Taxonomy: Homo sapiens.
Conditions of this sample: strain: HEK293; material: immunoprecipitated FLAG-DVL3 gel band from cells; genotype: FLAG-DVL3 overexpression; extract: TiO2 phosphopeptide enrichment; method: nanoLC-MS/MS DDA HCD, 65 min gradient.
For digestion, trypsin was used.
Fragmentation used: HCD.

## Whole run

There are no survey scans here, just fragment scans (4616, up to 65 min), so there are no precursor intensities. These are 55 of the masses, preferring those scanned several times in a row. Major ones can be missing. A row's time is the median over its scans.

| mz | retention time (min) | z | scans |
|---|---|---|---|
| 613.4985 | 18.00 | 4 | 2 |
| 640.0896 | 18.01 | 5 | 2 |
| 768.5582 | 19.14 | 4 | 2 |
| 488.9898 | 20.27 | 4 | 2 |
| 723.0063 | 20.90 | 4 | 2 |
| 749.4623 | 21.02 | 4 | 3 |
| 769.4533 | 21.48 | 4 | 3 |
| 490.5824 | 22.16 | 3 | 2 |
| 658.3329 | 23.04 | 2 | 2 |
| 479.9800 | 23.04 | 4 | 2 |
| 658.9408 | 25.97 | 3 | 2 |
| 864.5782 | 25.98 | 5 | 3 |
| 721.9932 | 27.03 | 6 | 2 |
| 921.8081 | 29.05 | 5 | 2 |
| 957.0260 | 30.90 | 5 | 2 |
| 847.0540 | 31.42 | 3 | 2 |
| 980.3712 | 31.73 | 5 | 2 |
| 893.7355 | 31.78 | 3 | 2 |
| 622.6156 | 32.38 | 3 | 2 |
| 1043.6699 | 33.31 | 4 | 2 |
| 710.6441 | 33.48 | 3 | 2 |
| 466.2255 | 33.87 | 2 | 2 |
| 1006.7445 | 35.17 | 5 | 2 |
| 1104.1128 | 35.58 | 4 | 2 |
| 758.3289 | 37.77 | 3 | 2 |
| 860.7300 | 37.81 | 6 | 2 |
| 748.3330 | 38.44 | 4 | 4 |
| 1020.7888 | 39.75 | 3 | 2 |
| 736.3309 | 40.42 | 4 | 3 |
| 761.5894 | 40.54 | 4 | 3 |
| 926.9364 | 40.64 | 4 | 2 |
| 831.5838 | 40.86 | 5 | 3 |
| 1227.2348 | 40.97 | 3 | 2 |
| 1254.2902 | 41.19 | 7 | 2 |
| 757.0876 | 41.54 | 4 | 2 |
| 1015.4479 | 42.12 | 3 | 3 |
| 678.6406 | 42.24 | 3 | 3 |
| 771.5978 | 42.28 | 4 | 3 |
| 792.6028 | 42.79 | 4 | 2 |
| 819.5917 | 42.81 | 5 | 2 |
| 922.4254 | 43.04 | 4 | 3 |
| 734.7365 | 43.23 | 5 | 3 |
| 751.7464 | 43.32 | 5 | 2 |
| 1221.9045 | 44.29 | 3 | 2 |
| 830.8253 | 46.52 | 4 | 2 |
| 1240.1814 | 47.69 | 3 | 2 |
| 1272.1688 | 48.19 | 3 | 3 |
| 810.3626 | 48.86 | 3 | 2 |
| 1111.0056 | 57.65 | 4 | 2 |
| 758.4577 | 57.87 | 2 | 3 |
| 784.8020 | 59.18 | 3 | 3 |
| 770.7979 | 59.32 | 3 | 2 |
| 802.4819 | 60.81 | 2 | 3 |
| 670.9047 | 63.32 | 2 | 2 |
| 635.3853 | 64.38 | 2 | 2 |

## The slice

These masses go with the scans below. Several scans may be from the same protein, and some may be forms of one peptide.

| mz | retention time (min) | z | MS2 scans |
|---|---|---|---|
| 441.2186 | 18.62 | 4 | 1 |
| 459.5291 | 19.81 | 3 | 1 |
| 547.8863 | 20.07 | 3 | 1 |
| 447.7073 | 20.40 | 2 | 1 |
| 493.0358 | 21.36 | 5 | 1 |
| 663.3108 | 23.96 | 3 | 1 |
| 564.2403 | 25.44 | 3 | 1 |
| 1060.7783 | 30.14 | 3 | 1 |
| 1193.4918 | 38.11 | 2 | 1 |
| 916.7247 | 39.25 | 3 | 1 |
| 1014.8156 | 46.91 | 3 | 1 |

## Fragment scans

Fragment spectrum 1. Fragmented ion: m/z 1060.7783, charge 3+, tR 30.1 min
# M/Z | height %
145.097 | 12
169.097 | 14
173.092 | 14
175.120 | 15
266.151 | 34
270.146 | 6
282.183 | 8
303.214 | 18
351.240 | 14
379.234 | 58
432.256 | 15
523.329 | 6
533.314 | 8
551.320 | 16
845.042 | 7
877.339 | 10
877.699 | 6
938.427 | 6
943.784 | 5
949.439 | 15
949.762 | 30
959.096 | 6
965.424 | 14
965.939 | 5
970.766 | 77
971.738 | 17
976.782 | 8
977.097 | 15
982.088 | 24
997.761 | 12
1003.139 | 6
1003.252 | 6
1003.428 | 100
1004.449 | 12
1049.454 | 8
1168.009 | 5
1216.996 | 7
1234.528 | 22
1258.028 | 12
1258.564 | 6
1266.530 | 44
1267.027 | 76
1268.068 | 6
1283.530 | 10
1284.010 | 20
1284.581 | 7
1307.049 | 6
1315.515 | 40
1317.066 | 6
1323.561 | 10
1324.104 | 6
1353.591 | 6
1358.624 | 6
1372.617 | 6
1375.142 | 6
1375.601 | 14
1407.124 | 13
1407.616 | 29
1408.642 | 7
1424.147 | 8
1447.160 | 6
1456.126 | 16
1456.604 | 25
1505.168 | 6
Call: TAPPALPTGYDS(ph)EEEEESRPM(ox)SYDEKR (30%); or TAPPALPTGYDSEEEEESRPM(ox)S(ph)YDEKR (25%); or TAPPALPT(ph)GYDSEEEEESRPM(ox)SYDEKR (25%); or TAPPALPTGYDSEEEEES(ph)RPM(ox)SYDEKR (5%)
These differ only in where the modification sits.
Assigned peaks, assuming the first:
- 145.097: a2
- 173.092: b2
- 175.120: y1
- 266.151: int APP
- 270.146: b3
- 282.183: int PAL
- 303.214: y2
- 379.234: int PPAL
- 432.256: y3
- 533.314: b6-H2O
- 551.320: b6
- 965.424: y15++
- 1003.428: y25+++
- 1266.530: y21-H3PO4++
- 1267.027: y21-H3PO4++ 13C
- 1315.515: y21++
- 1407.124: y24-H3PO4++
- 1407.616: y24-H3PO4++ 13C
- 1456.126: y24++

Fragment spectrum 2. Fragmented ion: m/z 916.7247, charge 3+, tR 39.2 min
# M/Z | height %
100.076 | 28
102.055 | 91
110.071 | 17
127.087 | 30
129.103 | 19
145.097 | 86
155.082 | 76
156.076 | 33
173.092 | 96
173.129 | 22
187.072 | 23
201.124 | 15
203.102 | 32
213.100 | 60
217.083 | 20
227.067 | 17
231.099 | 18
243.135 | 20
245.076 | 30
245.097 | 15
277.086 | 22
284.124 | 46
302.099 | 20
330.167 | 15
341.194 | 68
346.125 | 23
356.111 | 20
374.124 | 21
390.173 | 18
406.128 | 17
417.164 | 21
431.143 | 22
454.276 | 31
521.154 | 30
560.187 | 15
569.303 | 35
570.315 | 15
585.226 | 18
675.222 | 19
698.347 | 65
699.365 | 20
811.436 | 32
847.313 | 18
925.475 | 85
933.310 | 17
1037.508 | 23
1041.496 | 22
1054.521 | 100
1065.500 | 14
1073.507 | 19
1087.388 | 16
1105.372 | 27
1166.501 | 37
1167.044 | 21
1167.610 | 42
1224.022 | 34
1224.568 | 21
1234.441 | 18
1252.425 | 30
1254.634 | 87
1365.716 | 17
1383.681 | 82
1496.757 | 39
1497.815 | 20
Call: ATEDGEEDEEM(ox)IESIENLEDLKGH (99%)
Assigned peaks:
- 102.055: imm(E)
- 110.071: imm(H)
- 145.097: a2
- 155.082: b2-H2O
- 156.076: y1
- 173.092: b2
- 173.129: int SI-CO
- 187.072: int GE
- 201.124: int SI
- 203.102: int TE-CO
- 213.100: y2
- 217.083: int ES
- 227.067: int ED-H2O
- 231.099: int TE
- 243.135: int IE
- 245.076: int ED
- 277.086: int EM(ox)
- 284.124: b3-H2O
- 302.099: int EDG
- 330.167: int IES
- 341.194: y3
- 346.125: int TED
- 390.173: int EM(ox)I
- 406.128: int EEM(ox)
- 417.164: b4
- 431.143: int EDGE
- 454.276: y4
- 521.154: int DEEM(ox)
- 569.303: y5
- 585.226: b6-H2O
- 698.347: y6
- 811.436: y7
- 925.475: y8
- 1037.508: y9-NH3
- 1054.521: y9
- 1087.388: b10-H2O
- 1105.372: b10
- 1166.501: y20++
- 1167.610: y10
- 1224.022: y21++
- 1252.425: b11
- 1254.634: y11
- 1383.681: y12
- 1496.757: y13

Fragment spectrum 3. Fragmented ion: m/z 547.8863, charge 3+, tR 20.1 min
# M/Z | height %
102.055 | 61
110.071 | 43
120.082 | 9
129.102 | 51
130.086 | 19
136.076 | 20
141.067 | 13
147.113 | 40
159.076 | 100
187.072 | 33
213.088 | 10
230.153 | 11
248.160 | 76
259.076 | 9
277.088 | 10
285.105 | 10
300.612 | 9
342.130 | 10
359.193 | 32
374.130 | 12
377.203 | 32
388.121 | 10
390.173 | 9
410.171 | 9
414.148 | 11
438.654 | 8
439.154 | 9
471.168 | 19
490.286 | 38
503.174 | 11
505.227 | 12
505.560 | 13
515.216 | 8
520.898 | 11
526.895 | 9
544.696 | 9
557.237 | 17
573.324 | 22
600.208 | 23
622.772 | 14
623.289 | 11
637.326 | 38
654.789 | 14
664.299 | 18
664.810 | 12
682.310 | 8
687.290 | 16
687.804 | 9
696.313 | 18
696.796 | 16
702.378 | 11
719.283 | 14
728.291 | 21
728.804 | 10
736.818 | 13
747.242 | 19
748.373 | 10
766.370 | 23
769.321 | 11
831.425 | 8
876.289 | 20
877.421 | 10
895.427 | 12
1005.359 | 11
Call: DAMHEM(diox)EEM(ox)IETK (65%); or DAM(diox)HEMEEM(ox)IETK (20%)
These differ only in where the modification sits.
Assigned peaks, assuming the first:
- 102.055: imm(E)
- 110.071: imm(H)
- 129.102: y1-H2O
- 130.086: y1-NH3
- 147.113: y1
- 159.076: a2
- 187.072: b2
- 230.153: y2-H2O
- 248.160: y2
- 259.076: int EM(ox)-H2O
- 277.088: int EM(ox)
- 359.193: y3-H2O
- 374.130: b6++
- 377.203: y3
- 390.173: int EM(ox)I
- 438.654: b7++
- 439.154: b7++ 13C
- 490.286: y4
- 503.174: b8++
- 573.324: y5-CH4SO
- 637.326: y5
- 719.283: y11-H2O++
- 728.291: y11++
- 747.242: b6
- 766.370: y6
- 876.289: b7

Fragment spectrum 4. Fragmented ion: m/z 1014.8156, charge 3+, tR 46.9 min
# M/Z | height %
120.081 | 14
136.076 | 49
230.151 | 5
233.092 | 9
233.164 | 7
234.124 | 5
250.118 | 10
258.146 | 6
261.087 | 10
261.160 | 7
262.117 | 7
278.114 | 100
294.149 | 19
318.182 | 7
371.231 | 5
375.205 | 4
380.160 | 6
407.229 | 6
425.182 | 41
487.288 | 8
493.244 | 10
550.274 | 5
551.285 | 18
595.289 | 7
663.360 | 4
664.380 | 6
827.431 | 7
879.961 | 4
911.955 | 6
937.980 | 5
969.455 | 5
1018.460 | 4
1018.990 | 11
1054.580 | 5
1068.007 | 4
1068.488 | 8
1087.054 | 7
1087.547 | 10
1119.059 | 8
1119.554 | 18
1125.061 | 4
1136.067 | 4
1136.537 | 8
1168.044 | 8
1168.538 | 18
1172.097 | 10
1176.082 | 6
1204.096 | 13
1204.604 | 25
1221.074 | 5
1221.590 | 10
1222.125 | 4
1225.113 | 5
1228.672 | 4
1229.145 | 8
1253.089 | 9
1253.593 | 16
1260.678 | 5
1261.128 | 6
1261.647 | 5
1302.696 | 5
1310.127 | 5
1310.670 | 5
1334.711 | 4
Call: HHFLGIC(cam)IVGQS(ph)NDRGDGGIYIGSIM(ox)K as its M+2 isotope (90%)
Assigned peaks:
- 120.081: imm(F)
- 136.076: imm(Y)
- 230.151: y2-CH4SO
- 258.146: int IGS
- 294.149: y2
- 318.182: int FLG
- 371.231: int IGSI
- 407.229: y3
- 487.288: y5-CH4SO
- 551.285: y5
- 664.380: y6
- 827.431: y7
- 1054.580: y10
- 1119.554: y21-H3PO4++
- 1136.537: y21-CH4SO++
- 1168.538: y21++
- 1176.082: y22-H3PO4++
- 1204.604: y23-H3PO4++
- 1221.590: y23-CH4SO++
- 1225.113: b23-H3PO4++
- 1253.593: y23++
- 1261.128: y24-H3PO4++
- 1310.127: y24++

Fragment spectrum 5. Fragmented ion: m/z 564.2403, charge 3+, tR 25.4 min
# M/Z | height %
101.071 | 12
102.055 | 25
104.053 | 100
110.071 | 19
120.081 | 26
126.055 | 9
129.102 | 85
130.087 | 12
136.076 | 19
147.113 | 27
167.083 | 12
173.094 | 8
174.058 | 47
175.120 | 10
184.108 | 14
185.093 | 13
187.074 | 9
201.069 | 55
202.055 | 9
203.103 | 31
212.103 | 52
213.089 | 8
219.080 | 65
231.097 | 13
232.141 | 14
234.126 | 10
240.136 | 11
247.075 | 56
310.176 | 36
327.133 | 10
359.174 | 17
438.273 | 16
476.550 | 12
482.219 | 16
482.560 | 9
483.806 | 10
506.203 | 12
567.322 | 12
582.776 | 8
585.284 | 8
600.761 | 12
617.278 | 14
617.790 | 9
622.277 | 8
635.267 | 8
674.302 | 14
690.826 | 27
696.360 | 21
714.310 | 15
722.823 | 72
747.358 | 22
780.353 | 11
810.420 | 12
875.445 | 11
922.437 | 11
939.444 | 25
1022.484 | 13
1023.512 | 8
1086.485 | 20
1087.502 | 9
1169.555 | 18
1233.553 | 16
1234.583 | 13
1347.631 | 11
Call: MDPNFM(ox)ENEEKYK (99%)
Assigned peaks:
- 102.055: imm(E)
- 104.053: imm(M)
- 120.081: imm(F)
- 129.102: y1-H2O
- 130.087: y1-NH3
- 136.076: imm(Y)
- 147.113: y1
- 184.108: int PN-CO
- 185.093: int DP-CO
- 212.103: int PN
- 213.089: int DP
- 219.080: a2
- 247.075: b2
- 310.176: y2
- 327.133: int DPN
- 359.174: int PNF
- 438.273: y3
- 482.219: y11+++
- 567.322: y4
- 585.284: y9-CH4SO++
- 617.278: y9++
- 674.302: y10++
- 690.826: y11-CH4SO++
- 696.360: y5
- 714.310: y11-NH3++
- 722.823: y11++
- 780.353: y12++
- 939.444: y7
- 1022.484: y8-CH4SO
- 1086.485: y8
- 1169.555: y9-CH4SO
- 1233.553: y9

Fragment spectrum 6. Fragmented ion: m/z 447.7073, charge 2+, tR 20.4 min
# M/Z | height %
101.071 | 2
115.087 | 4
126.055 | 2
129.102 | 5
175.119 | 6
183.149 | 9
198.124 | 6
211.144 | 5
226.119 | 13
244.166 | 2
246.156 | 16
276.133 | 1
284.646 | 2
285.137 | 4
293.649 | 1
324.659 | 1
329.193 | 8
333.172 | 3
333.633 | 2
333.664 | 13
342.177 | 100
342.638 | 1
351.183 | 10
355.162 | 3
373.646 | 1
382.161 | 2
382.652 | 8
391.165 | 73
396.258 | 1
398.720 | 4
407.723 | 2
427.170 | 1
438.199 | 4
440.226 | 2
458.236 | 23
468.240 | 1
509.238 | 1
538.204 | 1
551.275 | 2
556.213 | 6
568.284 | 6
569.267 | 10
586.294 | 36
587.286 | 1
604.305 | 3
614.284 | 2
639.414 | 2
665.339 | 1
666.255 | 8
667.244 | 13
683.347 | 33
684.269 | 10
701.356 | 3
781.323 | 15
Call: LPQET(ph)AR (99%)
Assigned peaks:
- 101.071: imm(Q)
- 175.119: y1
- 183.149: a2
- 198.124: int PQ-CO
- 211.144: b2
- 226.119: int PQ
- 246.156: y2
- 293.649: y5-H3PO4++
- 329.193: y3-H3PO4
- 333.633: y5-H2O++
- 342.177: y6-H3PO4++
- 342.638: y5++
- 355.162: int PQE
- 382.161: y6-H2O++
- 382.652: y6-NH3++
- 391.165: y6++
- 398.720: precursor-H3PO4++
- 427.170: y3
- 458.236: y4-H3PO4
- 468.240: b4
- 538.204: y4-H2O
- 556.213: y4
- 586.294: y5-H3PO4
- 666.255: y5-H2O
- 667.244: y5-NH3
- 683.347: y6-H3PO4
- 684.269: y5
- 781.323: y6

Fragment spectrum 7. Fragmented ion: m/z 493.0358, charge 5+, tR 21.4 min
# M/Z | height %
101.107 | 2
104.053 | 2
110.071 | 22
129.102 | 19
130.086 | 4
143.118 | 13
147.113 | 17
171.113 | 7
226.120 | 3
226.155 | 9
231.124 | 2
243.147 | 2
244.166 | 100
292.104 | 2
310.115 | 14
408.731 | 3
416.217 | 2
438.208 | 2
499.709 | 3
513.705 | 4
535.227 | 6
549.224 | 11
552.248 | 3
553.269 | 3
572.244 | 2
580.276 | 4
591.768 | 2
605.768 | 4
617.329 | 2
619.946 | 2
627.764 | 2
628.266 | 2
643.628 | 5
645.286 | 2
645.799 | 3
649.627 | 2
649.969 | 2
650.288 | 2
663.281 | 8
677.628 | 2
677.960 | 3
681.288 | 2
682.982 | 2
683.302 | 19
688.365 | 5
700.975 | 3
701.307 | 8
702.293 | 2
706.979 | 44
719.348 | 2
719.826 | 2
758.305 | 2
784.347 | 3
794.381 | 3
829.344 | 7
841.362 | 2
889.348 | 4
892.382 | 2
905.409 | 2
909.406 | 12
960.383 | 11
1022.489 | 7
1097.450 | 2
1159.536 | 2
Call: VANDRDQEMHIDLENKHGDPK (90%)
Assigned peaks:
- 101.107: imm(K)
- 104.053: imm(M)
- 110.071: imm(H)
- 129.102: y1-H2O
- 130.086: y1-NH3
- 143.118: a2
- 147.113: y1
- 171.113: b2
- 226.155: y2-H2O
- 244.166: y2
- 310.115: int HGD
- 416.217: y4
- 438.208: int KHGD
- 553.269: y5
- 1022.489: y17-H2O++

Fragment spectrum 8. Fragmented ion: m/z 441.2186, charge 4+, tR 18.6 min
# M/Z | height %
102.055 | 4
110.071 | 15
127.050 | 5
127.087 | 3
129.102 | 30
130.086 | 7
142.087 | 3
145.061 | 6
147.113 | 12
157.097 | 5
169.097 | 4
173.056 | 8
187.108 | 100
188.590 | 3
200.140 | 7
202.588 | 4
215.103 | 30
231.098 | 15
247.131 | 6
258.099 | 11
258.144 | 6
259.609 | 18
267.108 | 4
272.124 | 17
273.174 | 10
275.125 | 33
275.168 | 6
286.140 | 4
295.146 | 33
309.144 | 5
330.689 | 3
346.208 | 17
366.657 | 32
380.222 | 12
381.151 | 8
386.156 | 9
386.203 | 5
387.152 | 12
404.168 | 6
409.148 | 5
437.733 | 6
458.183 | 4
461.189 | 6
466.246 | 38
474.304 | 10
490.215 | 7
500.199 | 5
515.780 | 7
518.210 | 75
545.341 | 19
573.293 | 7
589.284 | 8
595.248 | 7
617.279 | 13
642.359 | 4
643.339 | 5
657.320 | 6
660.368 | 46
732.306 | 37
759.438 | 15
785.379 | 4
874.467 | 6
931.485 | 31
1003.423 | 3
Call: HHEGGVDVGDVDAKAQK (99%)
Assigned peaks:
- 102.055: imm(E)
- 110.071: imm(H)
- 129.102: y1-H2O
- 130.086: y1-NH3
- 145.061: int GD-CO
- 147.113: y1
- 157.097: int GV
- 173.056: int GD
- 187.108: int VD-CO
- 200.140: int AK
- 202.588: b3++
- 215.103: int VD
- 231.098: b4++
- 247.131: a2
- 258.144: y2-NH3
- 259.609: b5++
- 267.108: int HE
- 272.124: int GVD
- 273.174: y5++
- 275.125: b2
- 275.168: y2
- 286.140: int VDA
- 309.144: b6++
- 330.689: y6++
- 346.208: y3
- 366.657: b7++
- 380.222: y7++
- 381.151: int HEGG
- 386.156: b3-H2O
- 386.203: int DAKA
- 387.152: int DVGD
- 404.168: b3
- 437.733: y8++
- 461.189: b4
- 466.246: y9++
- 474.304: y4
- 490.215: a5
- 500.199: b5-H2O
- 515.780: y10++
- 518.210: b5
- 545.341: y5
- 573.293: y11++
- 589.284: a6
- 617.279: b6
- 642.359: y6-H2O
- 643.339: y6-NH3
- 660.368: y6
- 732.306: b7
- 759.438: y7
- 874.467: y8
- 931.485: y9
- 1003.423: b10

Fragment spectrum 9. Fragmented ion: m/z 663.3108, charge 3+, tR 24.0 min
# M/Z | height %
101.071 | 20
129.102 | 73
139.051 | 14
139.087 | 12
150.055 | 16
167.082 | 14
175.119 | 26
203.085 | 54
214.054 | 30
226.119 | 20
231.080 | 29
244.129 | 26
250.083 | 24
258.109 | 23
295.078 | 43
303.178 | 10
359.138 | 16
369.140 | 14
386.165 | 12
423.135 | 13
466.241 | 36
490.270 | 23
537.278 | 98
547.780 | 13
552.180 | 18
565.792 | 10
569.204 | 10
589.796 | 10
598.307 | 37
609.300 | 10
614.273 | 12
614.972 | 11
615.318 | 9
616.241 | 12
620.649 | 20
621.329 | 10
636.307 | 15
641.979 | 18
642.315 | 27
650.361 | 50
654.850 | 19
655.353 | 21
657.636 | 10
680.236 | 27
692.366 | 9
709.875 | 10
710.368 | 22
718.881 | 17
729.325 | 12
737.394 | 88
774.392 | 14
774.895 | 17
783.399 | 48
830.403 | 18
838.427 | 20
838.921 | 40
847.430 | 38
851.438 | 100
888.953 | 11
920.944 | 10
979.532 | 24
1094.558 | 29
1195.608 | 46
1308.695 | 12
Call: M(ox)M(ox)QEQITDKNSLAYQR (99%)
Assigned peaks:
- 101.071: imm(Q)
- 175.119: y1
- 231.080: b2-CH4SO
- 244.129: int DK
- 258.109: int QE
- 295.078: b2
- 303.178: y2
- 359.138: b3-CH4SO
- 386.165: int QEQ
- 423.135: b3
- 466.241: y3
- 490.270: y8++
- 537.278: y4
- 547.780: y9++
- 552.180: b4
- 589.796: y10-NH3++
- 598.307: y10++
- 616.241: b5-CH4SO
- 641.979: precursor-CH4SO+++
- 642.315: precursor-CH4SO+++ 13C
- 650.361: y5
- 654.850: y11++
- 655.353: y11++ 13C
- 657.636: precursor-NH3+++
- 680.236: b5
- 709.875: y12-H2O++
- 710.368: y12-NH3++
- 718.881: y12++
- 729.325: b6-CH4SO
- 737.394: y6
- 774.392: y13-H2O++
- 774.895: y13-H2O++ 13C
- 783.399: y13++
- 838.427: y14-H2O++
- 838.921: y14-NH3++
- 847.430: y14++
- 851.438: y7
- 888.953: y15-CH4SO++
- 920.944: y15++
- 979.532: y8
- 1094.558: y9
- 1195.608: y10
- 1308.695: y11

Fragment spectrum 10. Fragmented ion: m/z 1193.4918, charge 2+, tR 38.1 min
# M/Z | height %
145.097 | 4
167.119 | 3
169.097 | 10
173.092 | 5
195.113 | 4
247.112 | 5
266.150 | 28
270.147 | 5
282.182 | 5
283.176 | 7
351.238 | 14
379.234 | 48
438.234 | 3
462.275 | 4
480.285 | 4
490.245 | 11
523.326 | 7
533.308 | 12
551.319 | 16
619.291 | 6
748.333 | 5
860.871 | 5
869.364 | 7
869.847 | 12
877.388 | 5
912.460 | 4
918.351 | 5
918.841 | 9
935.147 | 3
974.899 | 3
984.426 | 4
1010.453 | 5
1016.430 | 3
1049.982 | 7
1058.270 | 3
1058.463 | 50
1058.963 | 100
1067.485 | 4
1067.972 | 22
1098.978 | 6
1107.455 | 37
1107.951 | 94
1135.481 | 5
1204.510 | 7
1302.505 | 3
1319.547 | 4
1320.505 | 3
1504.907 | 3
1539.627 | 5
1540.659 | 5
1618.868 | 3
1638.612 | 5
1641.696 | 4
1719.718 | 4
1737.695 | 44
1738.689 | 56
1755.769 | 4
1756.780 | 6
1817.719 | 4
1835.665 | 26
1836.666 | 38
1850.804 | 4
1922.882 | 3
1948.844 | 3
Call: TAPPALPTGYDS(ph)EEEEESRPM (45%); or TAPPALPT(ph)GYDSEEEEESRPM (40%)
These differ only in where the modification sits.
Assigned peaks, assuming the first:
- 145.097: a2
- 173.092: b2
- 247.112: y2
- 266.150: int APP
- 270.147: b3
- 282.182: int PAL
- 379.234: int PPAL
- 438.234: b5
- 480.285: int PALPT
- 490.245: y4
- 523.326: a6
- 533.308: b6-H2O
- 551.319: b6
- 619.291: y5
- 748.333: y6
- 869.364: y15-H3PO4++
- 877.388: y7
- 918.351: y15++
- 974.899: y16++
- 1058.463: y19-H3PO4++
- 1058.963: y19-H3PO4++ 13C
- 1107.455: y19++
- 1107.951: y19++ 13C
- 1135.481: y9
- 1539.627: y13-H3PO4
- 1540.659: b15-H3PO4
- 1737.695: y15-H3PO4
- 1738.689: y15-H3PO4 13C
- 1835.665: y15
- 1836.666: y15 13C
- 1850.804: y16-H3PO4

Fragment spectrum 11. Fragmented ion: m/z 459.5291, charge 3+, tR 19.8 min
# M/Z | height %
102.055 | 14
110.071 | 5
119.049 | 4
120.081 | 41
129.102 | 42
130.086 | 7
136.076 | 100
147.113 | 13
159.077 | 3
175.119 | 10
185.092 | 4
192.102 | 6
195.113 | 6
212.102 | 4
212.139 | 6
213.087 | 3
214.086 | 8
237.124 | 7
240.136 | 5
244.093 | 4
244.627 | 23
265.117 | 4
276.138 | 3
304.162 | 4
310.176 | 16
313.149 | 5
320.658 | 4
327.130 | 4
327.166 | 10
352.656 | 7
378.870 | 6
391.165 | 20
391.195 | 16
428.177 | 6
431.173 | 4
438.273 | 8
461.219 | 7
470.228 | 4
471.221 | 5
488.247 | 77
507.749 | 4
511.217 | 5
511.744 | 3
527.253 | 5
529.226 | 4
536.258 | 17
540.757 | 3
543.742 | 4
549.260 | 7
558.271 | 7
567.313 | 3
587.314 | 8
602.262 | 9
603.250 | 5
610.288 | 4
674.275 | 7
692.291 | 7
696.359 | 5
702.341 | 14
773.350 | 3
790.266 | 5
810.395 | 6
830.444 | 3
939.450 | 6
Call: YTS(ph)DKDVPSER (95%)
Assigned peaks:
- 102.055: imm(E)
- 136.076: imm(Y)
- 175.119: y1
- 185.092: int PS
- 237.124: a2
- 244.627: y4++
- 265.117: b2
- 304.162: y2
- 391.195: y3
- 471.221: y4-NH3
- 488.247: y4
- 507.749: y9-H3PO4++
- 558.271: y10-H3PO4++
- 587.314: y5
- 692.291: b6-H3PO4
- 702.341: y6
- 790.266: b6
- 830.444: y7

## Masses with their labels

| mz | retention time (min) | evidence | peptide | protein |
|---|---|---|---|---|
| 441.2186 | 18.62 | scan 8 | HHEGGVDVGDVDAKAQK | ACLY |
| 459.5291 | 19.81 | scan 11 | YTS(ph)DKDVPSER | CWC22 |
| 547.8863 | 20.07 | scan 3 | DAMHEM(diox)EEM(ox)IETK (site uncertain) | NOP14 |
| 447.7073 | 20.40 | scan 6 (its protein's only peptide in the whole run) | LPQET(ph)AR | PPP1R3A (rests on one peptide) |
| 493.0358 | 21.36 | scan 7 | VANDRDQEMHIDLENKHGDPK | CWC22 |
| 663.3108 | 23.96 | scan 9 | M(ox)M(ox)QEQITDKNSLAYQR | CWC22 |
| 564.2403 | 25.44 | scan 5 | MDPNFM(ox)ENEEKYK | CWC22 |
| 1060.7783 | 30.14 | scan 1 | TAPPALPTGYDS(ph)EEEEESRPM(ox)SYDEKR (site uncertain) | BRD2 |
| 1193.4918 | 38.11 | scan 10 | TAPPALPTGYDS(ph)EEEEESRPM (site uncertain) | BRD2 |
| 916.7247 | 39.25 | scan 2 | ATEDGEEDEEM(ox)IESIENLEDLKGH | MCM2 |
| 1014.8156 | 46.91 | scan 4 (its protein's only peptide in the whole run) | HHFLGIC(cam)IVGQS(ph)NDRGDGGIYIGSIM(ox)K as its M+2 isotope | DVL1P1 (rests on one peptide) |

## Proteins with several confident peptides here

- Scans 1 and 10: 2 peptides of Bromodomain-containing protein 2 (BRD2, P25440). These scans cover residues 622-648 of its 801 residues.
- Scans 5, 7, 9 and 11: 4 peptides of Pre-mRNA-splicing factor CWC22 homolog (CWC22, Q9HCG8). These scans cover residues 141-156, 387-399, 784-794 and 800-820 of its 908 residues.